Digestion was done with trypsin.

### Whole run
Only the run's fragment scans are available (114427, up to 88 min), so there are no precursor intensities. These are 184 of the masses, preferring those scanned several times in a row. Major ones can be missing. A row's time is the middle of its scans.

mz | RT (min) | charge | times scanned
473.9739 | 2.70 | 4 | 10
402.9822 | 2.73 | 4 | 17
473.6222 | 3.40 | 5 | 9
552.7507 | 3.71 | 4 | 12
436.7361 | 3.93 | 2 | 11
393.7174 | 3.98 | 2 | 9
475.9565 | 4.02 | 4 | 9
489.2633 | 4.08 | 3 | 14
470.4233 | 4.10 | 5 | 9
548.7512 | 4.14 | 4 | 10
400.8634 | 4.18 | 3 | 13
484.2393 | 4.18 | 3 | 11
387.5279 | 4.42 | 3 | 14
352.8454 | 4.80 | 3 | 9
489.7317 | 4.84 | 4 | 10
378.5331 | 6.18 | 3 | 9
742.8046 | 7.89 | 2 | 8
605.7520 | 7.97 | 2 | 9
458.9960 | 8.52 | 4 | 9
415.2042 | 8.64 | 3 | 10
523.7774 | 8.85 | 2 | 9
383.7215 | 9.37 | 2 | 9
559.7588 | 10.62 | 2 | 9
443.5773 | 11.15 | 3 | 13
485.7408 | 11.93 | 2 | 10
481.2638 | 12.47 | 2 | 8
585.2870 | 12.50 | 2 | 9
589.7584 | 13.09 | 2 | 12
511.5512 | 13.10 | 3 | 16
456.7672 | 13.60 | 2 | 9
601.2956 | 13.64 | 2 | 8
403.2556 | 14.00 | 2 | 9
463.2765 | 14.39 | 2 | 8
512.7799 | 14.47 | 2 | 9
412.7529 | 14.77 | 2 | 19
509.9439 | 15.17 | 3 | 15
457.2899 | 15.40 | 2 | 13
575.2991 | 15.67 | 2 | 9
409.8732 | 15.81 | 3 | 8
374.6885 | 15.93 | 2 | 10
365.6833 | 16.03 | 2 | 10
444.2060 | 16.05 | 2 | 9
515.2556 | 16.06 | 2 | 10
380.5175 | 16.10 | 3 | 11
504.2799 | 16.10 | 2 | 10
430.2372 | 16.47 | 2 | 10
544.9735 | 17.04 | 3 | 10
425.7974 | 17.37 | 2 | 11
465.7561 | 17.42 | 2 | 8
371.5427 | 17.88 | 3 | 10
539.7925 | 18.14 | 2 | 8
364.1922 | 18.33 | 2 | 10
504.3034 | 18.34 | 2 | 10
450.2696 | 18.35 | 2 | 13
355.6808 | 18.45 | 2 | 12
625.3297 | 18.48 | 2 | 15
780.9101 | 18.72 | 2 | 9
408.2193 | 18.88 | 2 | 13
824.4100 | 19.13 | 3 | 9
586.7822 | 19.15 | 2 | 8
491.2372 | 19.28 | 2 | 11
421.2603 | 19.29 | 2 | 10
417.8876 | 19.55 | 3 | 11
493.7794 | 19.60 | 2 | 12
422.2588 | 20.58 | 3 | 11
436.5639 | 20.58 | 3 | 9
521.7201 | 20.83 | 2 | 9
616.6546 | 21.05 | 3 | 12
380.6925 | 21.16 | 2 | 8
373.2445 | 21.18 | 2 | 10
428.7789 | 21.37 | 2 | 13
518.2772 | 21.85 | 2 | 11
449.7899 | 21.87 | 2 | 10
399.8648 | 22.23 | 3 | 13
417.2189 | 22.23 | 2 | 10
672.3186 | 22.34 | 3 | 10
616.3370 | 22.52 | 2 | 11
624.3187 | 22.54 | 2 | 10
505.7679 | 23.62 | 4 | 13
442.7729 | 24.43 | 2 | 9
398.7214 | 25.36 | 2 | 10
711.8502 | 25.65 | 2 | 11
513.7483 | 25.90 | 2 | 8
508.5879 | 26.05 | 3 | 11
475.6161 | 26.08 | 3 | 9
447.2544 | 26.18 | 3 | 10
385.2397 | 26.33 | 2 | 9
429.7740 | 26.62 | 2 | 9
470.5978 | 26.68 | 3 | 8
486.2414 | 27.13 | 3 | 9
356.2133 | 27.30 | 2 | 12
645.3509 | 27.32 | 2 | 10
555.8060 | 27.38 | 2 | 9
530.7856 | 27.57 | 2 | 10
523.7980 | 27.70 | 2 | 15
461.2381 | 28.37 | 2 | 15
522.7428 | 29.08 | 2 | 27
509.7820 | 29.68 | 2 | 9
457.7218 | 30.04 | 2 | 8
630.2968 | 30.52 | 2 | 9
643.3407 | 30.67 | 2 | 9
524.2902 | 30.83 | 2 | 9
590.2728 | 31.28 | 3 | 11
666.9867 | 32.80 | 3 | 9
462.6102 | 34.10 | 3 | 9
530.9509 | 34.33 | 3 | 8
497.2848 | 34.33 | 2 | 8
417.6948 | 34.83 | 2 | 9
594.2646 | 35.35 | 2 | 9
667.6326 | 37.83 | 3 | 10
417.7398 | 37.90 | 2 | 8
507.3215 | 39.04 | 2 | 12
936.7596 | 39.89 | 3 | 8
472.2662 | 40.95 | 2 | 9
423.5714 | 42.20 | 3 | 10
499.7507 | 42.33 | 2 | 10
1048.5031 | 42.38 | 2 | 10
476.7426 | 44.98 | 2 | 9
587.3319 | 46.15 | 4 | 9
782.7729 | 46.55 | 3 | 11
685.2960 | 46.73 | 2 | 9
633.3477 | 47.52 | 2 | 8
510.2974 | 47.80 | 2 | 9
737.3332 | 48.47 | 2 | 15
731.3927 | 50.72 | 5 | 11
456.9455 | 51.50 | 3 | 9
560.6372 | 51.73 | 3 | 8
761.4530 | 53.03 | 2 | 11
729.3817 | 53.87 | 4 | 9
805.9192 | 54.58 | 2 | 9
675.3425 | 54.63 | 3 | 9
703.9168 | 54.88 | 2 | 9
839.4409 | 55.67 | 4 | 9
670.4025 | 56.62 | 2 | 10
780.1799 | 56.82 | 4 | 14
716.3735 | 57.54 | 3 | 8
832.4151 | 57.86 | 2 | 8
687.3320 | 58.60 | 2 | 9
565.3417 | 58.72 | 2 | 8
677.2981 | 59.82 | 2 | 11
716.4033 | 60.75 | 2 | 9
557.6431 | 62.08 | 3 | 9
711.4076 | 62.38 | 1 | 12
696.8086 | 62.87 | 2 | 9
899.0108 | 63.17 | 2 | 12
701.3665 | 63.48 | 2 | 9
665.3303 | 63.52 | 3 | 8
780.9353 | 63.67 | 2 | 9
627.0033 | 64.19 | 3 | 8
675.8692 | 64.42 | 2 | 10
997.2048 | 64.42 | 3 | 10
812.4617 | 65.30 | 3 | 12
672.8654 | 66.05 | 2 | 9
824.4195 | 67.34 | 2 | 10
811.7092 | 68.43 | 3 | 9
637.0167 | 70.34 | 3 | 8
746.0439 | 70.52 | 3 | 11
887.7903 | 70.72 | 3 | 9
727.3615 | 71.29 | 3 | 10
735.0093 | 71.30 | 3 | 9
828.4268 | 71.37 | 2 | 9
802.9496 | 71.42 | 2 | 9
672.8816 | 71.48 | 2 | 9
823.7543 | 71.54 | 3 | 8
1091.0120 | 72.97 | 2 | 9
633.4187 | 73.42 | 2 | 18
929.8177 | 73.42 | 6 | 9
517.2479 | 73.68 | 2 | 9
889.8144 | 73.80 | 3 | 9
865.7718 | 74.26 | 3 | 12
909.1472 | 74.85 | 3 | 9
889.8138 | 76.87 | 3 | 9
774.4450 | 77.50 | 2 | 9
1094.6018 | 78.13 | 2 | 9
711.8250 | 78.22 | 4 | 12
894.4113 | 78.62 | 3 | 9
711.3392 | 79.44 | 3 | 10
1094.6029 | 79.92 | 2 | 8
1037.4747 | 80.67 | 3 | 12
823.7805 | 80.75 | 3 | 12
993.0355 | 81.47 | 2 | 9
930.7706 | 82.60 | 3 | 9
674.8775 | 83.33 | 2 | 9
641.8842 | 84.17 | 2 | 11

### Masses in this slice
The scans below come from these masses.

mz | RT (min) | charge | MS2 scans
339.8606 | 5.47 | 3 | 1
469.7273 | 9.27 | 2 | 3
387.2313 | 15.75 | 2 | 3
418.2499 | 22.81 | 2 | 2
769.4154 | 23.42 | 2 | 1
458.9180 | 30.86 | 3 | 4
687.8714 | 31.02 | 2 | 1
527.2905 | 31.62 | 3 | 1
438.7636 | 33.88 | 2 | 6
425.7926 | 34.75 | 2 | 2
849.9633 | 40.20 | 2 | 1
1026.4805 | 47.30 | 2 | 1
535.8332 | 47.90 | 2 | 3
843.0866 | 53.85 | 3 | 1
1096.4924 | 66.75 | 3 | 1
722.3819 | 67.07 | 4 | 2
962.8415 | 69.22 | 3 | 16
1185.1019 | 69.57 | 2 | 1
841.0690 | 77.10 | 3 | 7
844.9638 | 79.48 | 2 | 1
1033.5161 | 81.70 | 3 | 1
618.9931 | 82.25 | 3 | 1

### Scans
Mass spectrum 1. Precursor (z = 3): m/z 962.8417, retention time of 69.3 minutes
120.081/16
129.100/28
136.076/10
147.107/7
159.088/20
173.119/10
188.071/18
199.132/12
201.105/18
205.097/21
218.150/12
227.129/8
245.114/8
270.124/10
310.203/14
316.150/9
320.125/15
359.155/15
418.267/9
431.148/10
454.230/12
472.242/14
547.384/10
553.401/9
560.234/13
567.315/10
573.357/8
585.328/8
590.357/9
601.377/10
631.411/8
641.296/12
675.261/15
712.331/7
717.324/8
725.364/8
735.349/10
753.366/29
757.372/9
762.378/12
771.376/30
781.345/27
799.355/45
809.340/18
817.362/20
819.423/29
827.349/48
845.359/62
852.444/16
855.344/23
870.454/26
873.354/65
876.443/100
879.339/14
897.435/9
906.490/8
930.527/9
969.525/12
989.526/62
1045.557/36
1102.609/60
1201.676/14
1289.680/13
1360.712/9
Call: GTEALLDAVVASSQAGNTVIIGGGDTATVAK (confidence 0.90)
Labelled peaks: 876.443 y10 | 989.526 y11 | 1102.609 y12 | 771.376 b8 | 753.366 b8-H2O | 819.423 y9 | 870.454 b9 | 852.444 b9-H2O | 359.155 b4 | 472.242 b5 | 1201.676 y13 | 969.525 b10 | 454.230 b5-H2O | 218.150 y2 | 567.315 b6-H2O | 418.267 y4 | 590.357 y6 | 585.328 b6

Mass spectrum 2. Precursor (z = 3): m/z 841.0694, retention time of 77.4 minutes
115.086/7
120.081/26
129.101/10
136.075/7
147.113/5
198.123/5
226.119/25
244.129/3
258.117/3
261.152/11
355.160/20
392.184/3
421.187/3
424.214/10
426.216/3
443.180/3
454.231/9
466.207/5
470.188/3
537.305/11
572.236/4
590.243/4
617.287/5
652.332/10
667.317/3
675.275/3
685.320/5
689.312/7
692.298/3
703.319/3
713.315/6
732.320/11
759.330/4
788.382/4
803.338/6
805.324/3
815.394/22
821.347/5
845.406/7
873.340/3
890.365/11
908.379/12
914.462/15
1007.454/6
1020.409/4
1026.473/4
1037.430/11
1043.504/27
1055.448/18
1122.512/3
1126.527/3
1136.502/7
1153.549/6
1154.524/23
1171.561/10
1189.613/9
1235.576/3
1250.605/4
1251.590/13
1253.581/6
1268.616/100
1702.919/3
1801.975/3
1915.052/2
Call: FGFNPEESFVVPQEVYDLYNK (confidence 0.99)
Labelled peaks: 1268.616 y10 | 1043.504 y8 | 120.081 imm. F | 226.119 int. PQ | 1154.524 b10 | 815.394 y6 | 355.160 int. PQE | 1055.448 b9 | 914.462 y7 | 1251.590 y10-NH3 | 908.379 b8 | 732.320 int. PQEVYD | 890.365 b8-H2O | 261.152 y2 | 537.305 y4 | 1037.430 b9-H2O | 1171.561 y9 | 129.101 y1-H2O | 652.332 y5 | 424.214 y3 | 454.231 int. VPQE | 689.312 int. PEESFV | 136.075 imm. Y | 1136.502 b10-H2O | 1253.581 b11 | 803.338 b7-H2O | 1153.549 y9-H2O | 821.347 b7 | 198.123 int. PQ-CO | 466.207 b4 | 147.113 y1 | 1026.473 y8-NH3 | 590.243 int. PEESF | 1250.605 y10-H2O | 675.275 b6-NH3 | 392.184 int. EVY | 244.129 y2-NH3 | 692.298 b6 | 1126.527 a10 | 470.188 int. NPEE | 443.180 int. PEES | 1235.576 b11-H2O

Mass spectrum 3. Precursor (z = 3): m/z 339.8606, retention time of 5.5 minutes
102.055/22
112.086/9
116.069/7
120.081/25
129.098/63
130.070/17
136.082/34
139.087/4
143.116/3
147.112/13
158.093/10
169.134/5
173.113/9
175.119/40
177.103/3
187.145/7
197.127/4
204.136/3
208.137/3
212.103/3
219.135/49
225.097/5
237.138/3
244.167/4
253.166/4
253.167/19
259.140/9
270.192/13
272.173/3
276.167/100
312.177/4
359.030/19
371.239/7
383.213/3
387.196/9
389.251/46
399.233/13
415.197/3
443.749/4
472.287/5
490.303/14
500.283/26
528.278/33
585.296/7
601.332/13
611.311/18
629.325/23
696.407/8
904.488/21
Call: LREETITR (confidence 0.99)
Labelled peaks: 276.167 y2 | 389.251 y3 | 175.119 y1 | 528.278 b4 | 500.283 a4 | 629.325 b5 | 102.055 imm. E | 904.488 y7 | 611.311 b5-H2O | 490.303 y4 | 399.233 b3 | 601.332 y5-H2O | 270.192 b2 | 158.093 y1-NH3 | 259.140 y2-NH3 | 112.086 imm. R-NH3 | 371.239 a3 | 472.287 y4-H2O | 253.166 b2-NH3 | 237.138 y4-NH3²⁺ | 415.197 int. REE

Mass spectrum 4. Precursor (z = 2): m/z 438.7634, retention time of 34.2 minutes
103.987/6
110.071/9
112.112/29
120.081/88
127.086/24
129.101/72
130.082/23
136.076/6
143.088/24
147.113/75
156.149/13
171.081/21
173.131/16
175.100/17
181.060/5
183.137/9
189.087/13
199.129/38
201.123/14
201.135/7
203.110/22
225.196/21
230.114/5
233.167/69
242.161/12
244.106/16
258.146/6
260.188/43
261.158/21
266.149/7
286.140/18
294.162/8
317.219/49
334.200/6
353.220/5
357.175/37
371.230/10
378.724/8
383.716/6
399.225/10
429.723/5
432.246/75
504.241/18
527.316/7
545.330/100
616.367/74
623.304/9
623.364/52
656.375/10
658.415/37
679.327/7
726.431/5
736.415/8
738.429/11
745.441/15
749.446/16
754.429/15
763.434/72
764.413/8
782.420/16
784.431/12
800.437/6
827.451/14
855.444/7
Call: IFLQDIK (confidence 0.30)
Labelled peaks: 120.081 imm. F | 147.113 y1 | 616.367 y5 | 129.101 y1-H2O | 763.434 y6 | 233.167 a2 | 357.175 int. LQD | 261.158 b2 | 504.241 int. FLQD

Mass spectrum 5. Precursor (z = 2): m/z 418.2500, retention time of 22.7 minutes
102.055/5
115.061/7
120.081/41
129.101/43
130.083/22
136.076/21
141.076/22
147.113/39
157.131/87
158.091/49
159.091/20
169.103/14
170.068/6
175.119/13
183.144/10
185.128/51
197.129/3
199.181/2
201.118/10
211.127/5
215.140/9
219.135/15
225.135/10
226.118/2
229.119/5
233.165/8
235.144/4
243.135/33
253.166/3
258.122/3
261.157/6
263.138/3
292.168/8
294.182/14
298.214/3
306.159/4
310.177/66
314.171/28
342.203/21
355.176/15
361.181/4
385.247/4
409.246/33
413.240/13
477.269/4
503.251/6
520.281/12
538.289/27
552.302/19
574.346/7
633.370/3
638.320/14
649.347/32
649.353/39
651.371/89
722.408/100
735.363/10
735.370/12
Call: LALDLYK (confidence 0.50); alternatively LALEVYK (confidence 0.40)
Labelled peaks for the first candidate: 722.408 y6 | 651.371 y5 | 157.131 a2 | 310.177 y2 | 185.128 b2 | 129.101 y1-H2O | 147.113 y1 | 409.246 p-H2O²⁺ | 538.289 y4 | 136.076 imm. Y | 342.203 int. LDL | 413.240 b4 | 520.281 y4-H2O | 292.168 y2-H2O | 229.119 int. LD | 385.247 a4 | 298.214 b3

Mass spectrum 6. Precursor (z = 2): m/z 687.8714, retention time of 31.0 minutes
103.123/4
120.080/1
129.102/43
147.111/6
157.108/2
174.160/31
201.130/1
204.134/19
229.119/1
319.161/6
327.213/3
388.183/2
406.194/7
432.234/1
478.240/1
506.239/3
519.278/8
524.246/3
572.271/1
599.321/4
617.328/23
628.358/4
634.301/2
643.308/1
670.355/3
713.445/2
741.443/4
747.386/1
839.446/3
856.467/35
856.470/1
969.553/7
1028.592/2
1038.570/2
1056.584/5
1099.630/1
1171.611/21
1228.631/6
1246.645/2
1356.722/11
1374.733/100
Call: RPQFVIDISDGK (confidence 0.99)
Labelled peaks: 1374.733 p | 129.102 y1-H2O | 856.467 b7 | 1171.611 b10 | 204.134 y2 | 519.278 y5 | 406.194 y4 | 969.553 b8 | 1228.631 b11 | 319.161 y3 | 147.111 y1 | 1056.584 b9 | 741.443 b6 | 628.358 b5 | 839.446 b7-NH3 | 634.301 y6 | 1028.592 a9 | 713.445 a6 | 388.183 y4-H2O | 1038.570 b9-H2O | 747.386 y7 | 120.080 imm. F

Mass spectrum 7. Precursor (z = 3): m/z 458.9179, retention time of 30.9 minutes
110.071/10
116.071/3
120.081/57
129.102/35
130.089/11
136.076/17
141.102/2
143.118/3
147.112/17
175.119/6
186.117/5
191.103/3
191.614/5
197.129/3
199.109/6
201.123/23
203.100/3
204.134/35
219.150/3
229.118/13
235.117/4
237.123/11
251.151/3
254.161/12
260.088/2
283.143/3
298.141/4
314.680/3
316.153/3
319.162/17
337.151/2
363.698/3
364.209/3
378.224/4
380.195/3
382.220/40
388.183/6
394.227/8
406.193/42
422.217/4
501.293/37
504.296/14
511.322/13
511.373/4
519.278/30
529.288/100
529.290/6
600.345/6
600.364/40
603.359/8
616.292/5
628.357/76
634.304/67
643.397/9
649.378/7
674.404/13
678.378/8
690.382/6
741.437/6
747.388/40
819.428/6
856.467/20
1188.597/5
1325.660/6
The same neutral mass as scan 6, in a different charge state and at about the same time. Recurring here: that scan's b7, y1, y2, y3, y4, y5, y6 and y7.
Call: RPQFVIDISDGK (confidence 0.99)
Labelled peaks: 529.288 b4 | 628.357 b5 | 634.304 y6 | 120.081 imm. F | 406.193 y4 | 600.364 a5 | 382.220 b3 | 747.388 y7 | 501.293 a4 | 129.102 y1-H2O | 204.134 y2 | 519.278 y5 | 201.123 int. IS | 856.467 b7 | 319.162 y3 | 147.112 y1 | 229.118 int. ID | 254.161 b2 | 130.089 y1-NH3 | 388.183 y4-H2O | 741.437 b6 | 191.614 b3²⁺ | 616.292 y6-H2O | 298.141 int. DIS-H2O | 364.209 b3-H2O | 314.680 b5²⁺ | 316.153 int. DIS | 260.088 int. SDG

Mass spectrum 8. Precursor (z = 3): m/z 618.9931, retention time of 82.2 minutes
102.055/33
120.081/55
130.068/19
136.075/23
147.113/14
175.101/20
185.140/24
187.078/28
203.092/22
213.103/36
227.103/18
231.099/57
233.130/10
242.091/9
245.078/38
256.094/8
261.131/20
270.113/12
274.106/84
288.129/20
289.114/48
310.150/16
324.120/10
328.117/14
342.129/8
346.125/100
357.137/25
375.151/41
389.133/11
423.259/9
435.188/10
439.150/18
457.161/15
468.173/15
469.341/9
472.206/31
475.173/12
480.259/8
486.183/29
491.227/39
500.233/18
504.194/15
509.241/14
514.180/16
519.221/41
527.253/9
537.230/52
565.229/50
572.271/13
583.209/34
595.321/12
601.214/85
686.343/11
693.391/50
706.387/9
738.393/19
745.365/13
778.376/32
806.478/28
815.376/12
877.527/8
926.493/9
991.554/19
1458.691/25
Call: EDLPYFVNALGNVLYK (confidence 0.90)
Labelled peaks: 120.081 imm. F | 693.391 y6 | 245.078 b2 | 102.055 a1 | 806.478 y7 | 136.075 imm. Y | 991.554 y9 | 147.113 y1 | 423.259 y3 | 877.527 y8

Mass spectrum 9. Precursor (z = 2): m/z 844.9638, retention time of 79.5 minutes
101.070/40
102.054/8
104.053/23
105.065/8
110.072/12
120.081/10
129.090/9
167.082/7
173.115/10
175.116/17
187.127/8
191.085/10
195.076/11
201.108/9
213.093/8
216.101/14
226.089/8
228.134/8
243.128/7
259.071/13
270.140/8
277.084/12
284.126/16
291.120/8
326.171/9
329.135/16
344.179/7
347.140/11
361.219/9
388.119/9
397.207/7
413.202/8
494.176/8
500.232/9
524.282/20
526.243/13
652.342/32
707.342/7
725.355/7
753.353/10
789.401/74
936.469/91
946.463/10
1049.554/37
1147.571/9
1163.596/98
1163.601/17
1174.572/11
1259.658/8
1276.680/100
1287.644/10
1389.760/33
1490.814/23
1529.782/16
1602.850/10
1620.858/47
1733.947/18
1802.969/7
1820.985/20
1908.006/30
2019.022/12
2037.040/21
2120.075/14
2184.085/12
Call: LEGIINIFHQYSVR (confidence 0.99)
Labelled peaks: 1276.680 y10 | 1163.596 y9 | 936.469 y7 | 789.401 y6 | 101.070 imm. Q | 1049.554 y8 | 1389.760 y11 | 652.342 y5 | 524.282 y4 | 110.072 imm. H | 120.081 imm. F | 361.219 y3 | 228.134 int. IN | 102.054 imm. E | 1259.658 y10-NH3

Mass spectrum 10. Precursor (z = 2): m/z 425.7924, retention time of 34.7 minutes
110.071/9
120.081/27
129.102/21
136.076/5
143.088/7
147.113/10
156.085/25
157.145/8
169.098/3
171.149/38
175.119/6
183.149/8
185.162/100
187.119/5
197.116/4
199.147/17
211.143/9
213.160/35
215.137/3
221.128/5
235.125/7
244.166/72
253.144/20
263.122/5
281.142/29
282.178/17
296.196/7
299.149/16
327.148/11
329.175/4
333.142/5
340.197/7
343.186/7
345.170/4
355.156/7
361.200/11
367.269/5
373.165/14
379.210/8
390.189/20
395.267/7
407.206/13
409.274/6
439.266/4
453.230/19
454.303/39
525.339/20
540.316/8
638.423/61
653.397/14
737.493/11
Call: LVLAPLPK (confidence 0.98)
Labelled peaks: 244.166 y2 | 638.423 y6 | 454.303 y4 | 213.160 b2 | 129.102 y1-H2O | 525.339 y5 | 737.493 y7 | 147.113 y1 | 211.143 int. PL | 183.149 int. PL-CO | 395.267 int. LAPL | 169.098 int. AP

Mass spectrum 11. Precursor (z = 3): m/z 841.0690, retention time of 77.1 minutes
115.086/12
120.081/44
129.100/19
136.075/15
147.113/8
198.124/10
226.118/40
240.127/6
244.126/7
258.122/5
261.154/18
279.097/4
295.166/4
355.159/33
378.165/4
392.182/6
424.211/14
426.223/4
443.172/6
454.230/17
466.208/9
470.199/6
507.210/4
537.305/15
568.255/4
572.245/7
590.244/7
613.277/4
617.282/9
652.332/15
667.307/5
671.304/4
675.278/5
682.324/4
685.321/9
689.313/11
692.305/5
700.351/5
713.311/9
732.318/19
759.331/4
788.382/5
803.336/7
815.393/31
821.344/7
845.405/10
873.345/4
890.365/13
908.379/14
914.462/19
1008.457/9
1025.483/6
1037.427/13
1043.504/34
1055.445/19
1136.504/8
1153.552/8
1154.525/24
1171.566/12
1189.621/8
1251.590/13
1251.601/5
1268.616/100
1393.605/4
Same precursor as scan 2 and at about the same time. Recurring here: scan 2's y2, y4, y5, y6, y7, y8, y9 and y10.
Call: FGFNPEESFVVPQEVYDLYNK (confidence 0.99)
Labelled peaks: 1268.616 y10 | 120.081 imm. F | 226.118 int. PQ | 1043.504 y8 | 355.159 int. PQE | 815.393 y6 | 1154.525 b10 | 914.462 y7 | 1055.445 b9 | 732.318 int. PQEVYD | 261.154 y2 | 454.230 int. VPQE | 136.075 imm. Y | 652.332 y5 | 537.305 y4 | 908.379 b8 | 1251.590 y10-NH3 | 1037.427 b9-H2O | 890.365 b8-H2O | 1171.566 y9 | 689.313 int. PEESFV | 198.124 int. PQ-CO | 466.208 b4 | 147.113 y1 | 1153.552 y9-H2O | 1136.504 b10-H2O | 244.126 y2-NH3 | 821.344 b7 | 803.336 b7-H2O | 590.244 int. PEESF | 1025.483 y8-H2O | 392.182 int. EVY | 675.278 b6-NH3 | 692.305 b6 | 279.097 int. YD | 507.210 int. EVYD | 378.165 int. VYD

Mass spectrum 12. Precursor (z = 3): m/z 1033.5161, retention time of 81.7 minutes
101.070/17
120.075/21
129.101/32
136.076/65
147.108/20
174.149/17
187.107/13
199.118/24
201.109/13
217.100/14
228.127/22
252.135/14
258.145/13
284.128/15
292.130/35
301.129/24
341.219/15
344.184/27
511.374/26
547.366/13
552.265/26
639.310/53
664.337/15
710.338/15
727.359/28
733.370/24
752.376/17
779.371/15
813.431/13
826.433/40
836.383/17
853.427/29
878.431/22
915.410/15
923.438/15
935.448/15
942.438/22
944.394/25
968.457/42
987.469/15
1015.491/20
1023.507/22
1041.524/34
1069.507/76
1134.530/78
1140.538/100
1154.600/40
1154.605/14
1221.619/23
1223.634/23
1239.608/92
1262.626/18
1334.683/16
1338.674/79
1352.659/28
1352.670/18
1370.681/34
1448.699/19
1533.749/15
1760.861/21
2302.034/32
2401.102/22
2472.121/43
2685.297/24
Call: VLDGLNDVSQLSEYQVVVATDTISFEEK (confidence 0.99)
Labelled peaks: 1140.538 y10 | 1239.608 y11 | 1338.674 y12 | 1069.507 y9 | 136.076 imm. Y | 968.457 y8 | 826.433 b8 | 292.130 int. YQ | 1370.681 b13 | 1041.524 b10 | 129.101 y1-H2O | 853.427 y7 | 727.359 b7 | 552.265 y4 | 1223.634 b12-H2O | 1023.507 b10-H2O | 1760.861 b16 | 1352.670 b13-H2O | 752.376 y6 | 101.070 imm. Q | 710.338 b7-NH3 | 1533.749 b14 | 1154.605 b11 | 258.145 y2-H2O | 187.107 int. VS

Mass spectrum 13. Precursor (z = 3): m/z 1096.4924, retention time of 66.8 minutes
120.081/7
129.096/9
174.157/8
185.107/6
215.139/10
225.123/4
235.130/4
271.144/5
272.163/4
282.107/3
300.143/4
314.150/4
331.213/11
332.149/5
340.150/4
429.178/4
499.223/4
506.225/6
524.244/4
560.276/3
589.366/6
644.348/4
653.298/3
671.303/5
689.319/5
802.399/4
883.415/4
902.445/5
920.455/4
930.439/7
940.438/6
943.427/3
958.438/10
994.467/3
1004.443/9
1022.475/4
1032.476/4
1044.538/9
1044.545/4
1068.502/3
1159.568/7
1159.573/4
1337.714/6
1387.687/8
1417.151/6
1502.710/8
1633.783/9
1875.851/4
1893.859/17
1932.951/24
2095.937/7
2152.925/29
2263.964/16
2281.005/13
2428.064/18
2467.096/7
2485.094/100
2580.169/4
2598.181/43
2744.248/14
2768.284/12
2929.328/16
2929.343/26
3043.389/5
Call: EIDPSFIGFQGSDEFDDLDDALSEPTDRR with an M+1 precursor (confidence 0.90)
Labelled peaks: 2485.094 y22 | 2598.181 y23 | 2152.925 y19 | 2428.064 y21 | 1893.859 y16 | 2263.964 y20-NH3 | 2929.328 y26 | 2281.005 y20 | 215.139 a2 | 1502.710 y13 | 1387.687 y12 | 1159.568 y10 | 2095.937 y18 | 120.081 imm. F | 2467.096 y22-H2O | 689.319 b6 | 671.303 b6-H2O | 1875.851 y16-H2O | 272.163 int. ALS | 802.399 b7 | 644.348 y5 | 340.150 b3-H2O | 1044.545 y9 | 2580.169 y23-H2O | 225.123 b2-H2O | 524.244 b5-H2O

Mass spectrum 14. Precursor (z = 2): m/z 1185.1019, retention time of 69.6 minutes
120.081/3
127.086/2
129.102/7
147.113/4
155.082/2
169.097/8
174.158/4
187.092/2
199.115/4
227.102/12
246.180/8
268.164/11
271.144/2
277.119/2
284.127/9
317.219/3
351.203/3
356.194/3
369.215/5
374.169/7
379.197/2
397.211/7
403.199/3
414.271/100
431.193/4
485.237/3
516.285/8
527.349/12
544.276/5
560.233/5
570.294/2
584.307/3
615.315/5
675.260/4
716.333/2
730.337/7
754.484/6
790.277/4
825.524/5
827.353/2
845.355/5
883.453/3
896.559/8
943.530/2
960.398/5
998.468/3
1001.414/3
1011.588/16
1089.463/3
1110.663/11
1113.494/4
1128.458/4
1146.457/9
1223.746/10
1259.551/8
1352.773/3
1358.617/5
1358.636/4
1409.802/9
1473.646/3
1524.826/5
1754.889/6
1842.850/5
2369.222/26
Call: LGPEFADDDGELVDAANLIPAVK (confidence 0.99)
Labelled peaks: 414.271 y4 | 1011.588 y10 | 527.349 y5 | 227.102 int. PE | 268.164 b3 | 1110.663 y11 | 1223.746 y12 | 1146.457 b11 | 284.127 int. GPE | 1409.802 y14 | 169.097 int. PA | 896.559 y9 | 246.180 y2 | 516.285 a5 | 1259.551 b12 | 374.169 int. PEF | 129.102 y1-H2O | 397.211 b4 | 730.337 b7 | 1754.889 y17 | 754.484 y7 | 560.233 int. PEFAD | 825.524 y8 | 544.276 b5 | 615.315 b6 | 1842.850 b18 | 960.398 b9 | 1358.617 b13 | 369.215 a4 | 845.355 b8 | 1524.826 y15 | 431.193 int. GPEF | 147.113 y1 | 675.260 int. PEFADD | 1128.458 b11-H2O | 1473.646 b14 | 1352.773 y13 | 317.219 y3 | 120.081 imm. F | 827.353 b8-H2O | 379.197 b4-H2O | 155.082 int. GP | 277.119 int. EF | 127.086 int. GP-CO

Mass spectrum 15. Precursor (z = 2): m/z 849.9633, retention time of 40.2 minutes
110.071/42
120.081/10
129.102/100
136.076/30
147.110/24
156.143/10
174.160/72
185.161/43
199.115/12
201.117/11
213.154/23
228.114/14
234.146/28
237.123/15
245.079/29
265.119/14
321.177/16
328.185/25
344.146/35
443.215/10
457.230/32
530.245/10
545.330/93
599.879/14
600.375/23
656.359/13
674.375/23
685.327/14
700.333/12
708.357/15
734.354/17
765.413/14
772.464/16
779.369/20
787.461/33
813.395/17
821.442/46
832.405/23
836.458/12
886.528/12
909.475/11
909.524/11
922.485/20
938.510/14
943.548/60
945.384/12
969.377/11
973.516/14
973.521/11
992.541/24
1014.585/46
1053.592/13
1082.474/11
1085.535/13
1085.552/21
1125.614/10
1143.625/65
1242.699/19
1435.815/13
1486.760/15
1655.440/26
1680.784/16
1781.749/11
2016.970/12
Call: IVDEVEAGVLEPTISK (confidence 0.99)
Labelled peaks: 129.102 y1-H2O | 545.330 y5 | 1143.625 y11 | 943.548 y9 | 1014.585 y10 | 344.146 int. VDE | 787.461 y7 | 457.230 b4 | 234.146 y2 | 328.185 b3 | 147.110 y1 | 674.375 y6 | 1242.699 y12 | 813.395 b8 | 1486.760 y14 | 656.359 y6-H2O | 886.528 y8 | 443.215 int. VDEV | 1125.614 y11-H2O

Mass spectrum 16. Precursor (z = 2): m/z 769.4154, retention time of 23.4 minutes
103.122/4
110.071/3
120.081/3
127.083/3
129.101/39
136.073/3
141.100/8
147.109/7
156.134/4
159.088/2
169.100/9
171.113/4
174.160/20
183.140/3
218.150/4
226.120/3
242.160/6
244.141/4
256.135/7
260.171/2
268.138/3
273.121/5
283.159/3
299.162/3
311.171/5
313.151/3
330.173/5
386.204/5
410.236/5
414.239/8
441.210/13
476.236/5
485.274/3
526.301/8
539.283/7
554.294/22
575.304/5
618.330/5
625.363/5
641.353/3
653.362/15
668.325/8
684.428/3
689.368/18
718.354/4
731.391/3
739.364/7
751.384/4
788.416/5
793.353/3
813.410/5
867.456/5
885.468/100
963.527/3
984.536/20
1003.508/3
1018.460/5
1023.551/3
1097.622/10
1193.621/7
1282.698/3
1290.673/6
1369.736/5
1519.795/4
Call: PASGQLVPGGVVEEAK (confidence 0.99)
Labelled peaks: 885.468 y9 | 129.101 y1-H2O | 554.294 b6 | 984.536 y10 | 653.362 b7 | 441.210 b5 | 1097.622 y11 | 169.100 b2 | 526.301 a6 | 141.100 a2 | 539.283 int. PGGVVE | 625.363 a7 | 476.236 y4 | 386.204 int. SGQL | 575.304 y5 | 1369.736 y14 | 273.121 int. SGQ | 867.456 y9-H2O | 311.171 int. VPGG | 788.416 y8 | 218.150 y2 | 1282.698 y13 | 313.151 b4 | 731.391 y7 | 963.527 b11

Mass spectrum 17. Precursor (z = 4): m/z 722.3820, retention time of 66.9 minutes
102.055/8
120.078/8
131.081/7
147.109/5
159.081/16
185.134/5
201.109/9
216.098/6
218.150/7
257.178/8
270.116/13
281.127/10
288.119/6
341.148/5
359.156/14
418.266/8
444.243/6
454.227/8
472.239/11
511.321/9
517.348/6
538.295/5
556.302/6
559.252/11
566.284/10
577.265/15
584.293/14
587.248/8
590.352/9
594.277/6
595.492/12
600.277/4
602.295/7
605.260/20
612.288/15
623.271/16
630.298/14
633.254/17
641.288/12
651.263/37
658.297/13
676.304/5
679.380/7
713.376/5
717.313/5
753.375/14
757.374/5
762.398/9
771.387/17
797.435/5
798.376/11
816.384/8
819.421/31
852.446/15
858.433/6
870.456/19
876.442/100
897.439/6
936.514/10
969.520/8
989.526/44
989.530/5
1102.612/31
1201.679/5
The same neutral mass as scan 1, in a different charge state, but 2 min earlier. The peaks in common include that scan's y2, y4, y6, y9, y10, y11, y12 and y13.
Call: GTEALLDAVVASSQAGNTVIIGGGDTATVAK (confidence 0.99)
Labelled peaks: 876.442 y10 | 989.526 y11 | 819.421 y9 | 1102.612 y12 | 870.456 b9 | 771.387 b8 | 852.446 b9-H2O | 359.156 b4 | 753.375 b8-H2O | 472.239 b5 | 590.352 y6 | 762.398 y8 | 102.055 imm. E | 454.227 b5-H2O | 418.266 y4 | 969.520 b10 | 131.081 a2 | 218.150 y2 | 858.433 y10-H2O | 288.119 b3 | 216.098 int. SQ | 444.243 a5 | 341.148 b4-H2O | 1201.679 y13

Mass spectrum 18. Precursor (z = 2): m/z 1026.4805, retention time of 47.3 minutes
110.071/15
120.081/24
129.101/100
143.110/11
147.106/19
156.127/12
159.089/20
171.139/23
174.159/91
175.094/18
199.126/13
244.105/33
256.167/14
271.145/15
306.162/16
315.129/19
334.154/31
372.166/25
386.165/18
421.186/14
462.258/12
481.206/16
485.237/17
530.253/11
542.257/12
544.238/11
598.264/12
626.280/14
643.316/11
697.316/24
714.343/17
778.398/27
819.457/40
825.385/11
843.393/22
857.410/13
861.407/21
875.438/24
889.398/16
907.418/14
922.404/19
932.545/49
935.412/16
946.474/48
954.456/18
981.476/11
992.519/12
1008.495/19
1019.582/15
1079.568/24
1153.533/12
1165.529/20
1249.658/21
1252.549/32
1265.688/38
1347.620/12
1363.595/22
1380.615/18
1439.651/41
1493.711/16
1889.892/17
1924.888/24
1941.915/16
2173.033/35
Call: WANWLQSGSVSDEELSDK with an M+1 precursor (confidence 0.90)
Labelled peaks: 129.101 y1-H2O | 1252.549 y12 | 372.166 b3 | 1363.595 y13-NH3 | 159.089 imm. W | 1165.529 y11 | 922.404 y8 | 1380.615 y13 | 1493.711 y14 | 462.258 y4

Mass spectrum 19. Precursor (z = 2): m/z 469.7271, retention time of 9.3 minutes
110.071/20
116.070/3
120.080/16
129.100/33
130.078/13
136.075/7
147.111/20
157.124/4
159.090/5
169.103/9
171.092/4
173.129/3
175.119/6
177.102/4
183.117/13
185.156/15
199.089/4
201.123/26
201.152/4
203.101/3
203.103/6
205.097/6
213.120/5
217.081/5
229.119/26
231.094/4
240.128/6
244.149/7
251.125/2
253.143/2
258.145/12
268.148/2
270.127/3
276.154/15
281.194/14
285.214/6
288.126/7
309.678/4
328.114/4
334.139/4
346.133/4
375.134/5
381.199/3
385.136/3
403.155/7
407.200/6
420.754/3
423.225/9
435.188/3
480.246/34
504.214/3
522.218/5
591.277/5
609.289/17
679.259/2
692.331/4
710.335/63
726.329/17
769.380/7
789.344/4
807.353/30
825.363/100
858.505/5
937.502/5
Call: IDTEGFEK (confidence 0.99)
Labelled peaks: 825.363 y7 | 710.335 y6 | 480.246 y4 | 807.353 y7-H2O | 229.119 b2 | 201.123 a2 | 147.111 y1 | 609.289 y5 | 120.080 imm. F | 276.154 y2 | 258.145 y2-H2O | 423.225 y3 | 205.097 int. GF | 217.081 int. DT | 591.277 y5-H2O | 334.139 int. EGF | 692.331 y6-H2O | 177.102 int. GF-CO | 435.188 int. TEGF

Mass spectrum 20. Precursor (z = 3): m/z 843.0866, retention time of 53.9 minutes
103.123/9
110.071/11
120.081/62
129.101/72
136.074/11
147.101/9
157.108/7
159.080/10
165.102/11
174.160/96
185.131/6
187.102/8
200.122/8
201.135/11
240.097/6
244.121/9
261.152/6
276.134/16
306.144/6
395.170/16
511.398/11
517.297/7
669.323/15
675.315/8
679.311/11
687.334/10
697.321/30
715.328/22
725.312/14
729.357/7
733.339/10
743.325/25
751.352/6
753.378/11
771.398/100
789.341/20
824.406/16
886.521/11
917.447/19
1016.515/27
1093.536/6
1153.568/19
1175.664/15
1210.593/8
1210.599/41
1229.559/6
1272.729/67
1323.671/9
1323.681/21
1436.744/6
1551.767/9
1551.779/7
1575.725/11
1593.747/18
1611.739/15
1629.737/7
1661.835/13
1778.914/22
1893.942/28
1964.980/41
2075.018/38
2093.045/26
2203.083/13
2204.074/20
Call: SAFQQADVQDIIGHVELSEHFR with an M+1 precursor (confidence 0.99)
Labelled peaks: 120.081 imm. F | 1964.980 y17 | 1210.599 y10 | 2075.018 y18-H2O | 1893.942 y16 | 1016.515 y8 | 2093.045 y18 | 1778.914 y15 | 1323.681 y11 | 2204.074 y19-NH3 | 1153.568 y9 | 917.447 y7 | 1661.835 y14-H2O | 2203.083 y19-H2O | 110.071 imm. H | 675.315 y5 | 1551.779 y13 | 157.108 y1-H2O | 1436.744 y12 | 306.144 b3

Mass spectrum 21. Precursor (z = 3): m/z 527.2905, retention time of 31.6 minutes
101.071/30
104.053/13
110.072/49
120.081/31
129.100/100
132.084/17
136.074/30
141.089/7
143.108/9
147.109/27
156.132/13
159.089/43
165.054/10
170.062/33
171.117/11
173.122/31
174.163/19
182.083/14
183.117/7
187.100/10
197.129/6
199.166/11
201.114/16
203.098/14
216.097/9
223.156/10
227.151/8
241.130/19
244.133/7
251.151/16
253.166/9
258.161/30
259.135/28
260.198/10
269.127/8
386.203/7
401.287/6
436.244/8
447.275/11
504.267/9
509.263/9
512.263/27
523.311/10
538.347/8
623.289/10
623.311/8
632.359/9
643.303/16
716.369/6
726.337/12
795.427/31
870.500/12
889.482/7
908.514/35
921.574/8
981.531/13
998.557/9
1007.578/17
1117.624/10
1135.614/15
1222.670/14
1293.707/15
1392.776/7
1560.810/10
Call: WVASQVLYKDELK with an M+1 precursor (confidence 0.99)
Labelled peaks: 159.089 imm. W | 908.514 y7 | 795.427 y6 | 101.071 imm. Q | 258.161 a2 | 136.074 imm. Y | 1007.578 y8 | 1293.707 y11 | 1222.670 y10 | 260.198 y2 | 1117.624 y9-H2O | 504.267 y4 | 632.359 y5 | 1392.776 y12 | 386.203 int. VASQ

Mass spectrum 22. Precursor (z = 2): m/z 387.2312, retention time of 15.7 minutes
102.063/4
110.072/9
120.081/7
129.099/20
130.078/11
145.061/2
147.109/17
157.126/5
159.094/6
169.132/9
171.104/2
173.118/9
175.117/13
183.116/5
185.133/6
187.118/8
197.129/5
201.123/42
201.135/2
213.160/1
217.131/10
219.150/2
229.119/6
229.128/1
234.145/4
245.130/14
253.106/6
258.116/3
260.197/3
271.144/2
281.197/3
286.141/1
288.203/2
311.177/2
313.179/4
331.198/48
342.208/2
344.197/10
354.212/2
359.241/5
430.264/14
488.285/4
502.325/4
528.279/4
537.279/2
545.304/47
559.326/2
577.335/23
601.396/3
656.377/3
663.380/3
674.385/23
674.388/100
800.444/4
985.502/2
Call: VPFVPSK (confidence 0.90)
Labelled peaks: 674.388 y6 | 331.198 y3 | 577.335 y5 | 430.264 y4 | 245.130 int. PF | 344.197 b3 | 169.132 a2 | 120.081 imm. F | 197.129 b2 | 528.279 int. PFVPS | 234.145 y2 | 656.377 y6-H2O | 559.326 y5-H2O

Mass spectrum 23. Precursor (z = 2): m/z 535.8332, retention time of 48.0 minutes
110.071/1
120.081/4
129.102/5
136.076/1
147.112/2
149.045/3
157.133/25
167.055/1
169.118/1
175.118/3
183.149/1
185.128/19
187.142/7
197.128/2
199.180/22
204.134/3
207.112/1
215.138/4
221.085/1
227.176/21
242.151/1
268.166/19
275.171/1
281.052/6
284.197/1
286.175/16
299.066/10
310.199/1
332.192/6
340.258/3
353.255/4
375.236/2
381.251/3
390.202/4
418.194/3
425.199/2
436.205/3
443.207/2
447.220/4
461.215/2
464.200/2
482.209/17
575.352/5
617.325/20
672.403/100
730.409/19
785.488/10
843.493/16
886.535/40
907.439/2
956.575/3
Call: AITLPSIISR (confidence 0.99)
Labelled peaks: 672.403 y6 | 886.535 y8 | 157.133 a2 | 199.180 int. II-CO | 227.176 int. II | 185.128 b2 | 268.166 b3-H2O | 286.175 b3 | 785.488 y7 | 187.142 int. IT-CO | 575.352 y5 | 215.138 int. IT | 381.251 b4-H2O | 175.118 y1 | 197.128 int. IT-H2O | 375.236 y3

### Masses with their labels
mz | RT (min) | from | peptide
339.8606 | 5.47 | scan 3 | LREETITR
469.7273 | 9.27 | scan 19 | IDTEGFEK
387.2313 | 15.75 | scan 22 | VPFVPSK
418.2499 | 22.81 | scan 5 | LALDLYK (uncertain)
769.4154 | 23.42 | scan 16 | PASGQLVPGGVVEEAK
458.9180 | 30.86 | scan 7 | RPQFVIDISDGK
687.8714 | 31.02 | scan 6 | RPQFVIDISDGK
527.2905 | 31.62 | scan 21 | WVASQVLYKDELK with an M+1 precursor
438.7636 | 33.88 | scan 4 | IFLQDIK (only a guess)
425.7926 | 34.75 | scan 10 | LVLAPLPK
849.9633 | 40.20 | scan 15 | IVDEVEAGVLEPTISK
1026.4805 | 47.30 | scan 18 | WANWLQSGSVSDEELSDK with an M+1 precursor
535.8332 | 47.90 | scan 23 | AITLPSIISR
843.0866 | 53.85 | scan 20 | SAFQQADVQDIIGHVELSEHFR with an M+1 precursor
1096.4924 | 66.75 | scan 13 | EIDPSFIGFQGSDEFDDLDDALSEPTDRR with an M+1 precursor
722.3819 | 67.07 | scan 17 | GTEALLDAVVASSQAGNTVIIGGGDTATVAK
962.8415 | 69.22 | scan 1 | GTEALLDAVVASSQAGNTVIIGGGDTATVAK
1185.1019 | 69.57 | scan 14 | LGPEFADDDGELVDAANLIPAVK
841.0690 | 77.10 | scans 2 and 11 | FGFNPEESFVVPQEVYDLYNK
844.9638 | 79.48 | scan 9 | LEGIINIFHQYSVR
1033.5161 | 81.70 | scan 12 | VLDGLNDVSQLSEYQVVVATDTISFEEK
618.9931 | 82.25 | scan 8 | EDLPYFVNALGNVLYK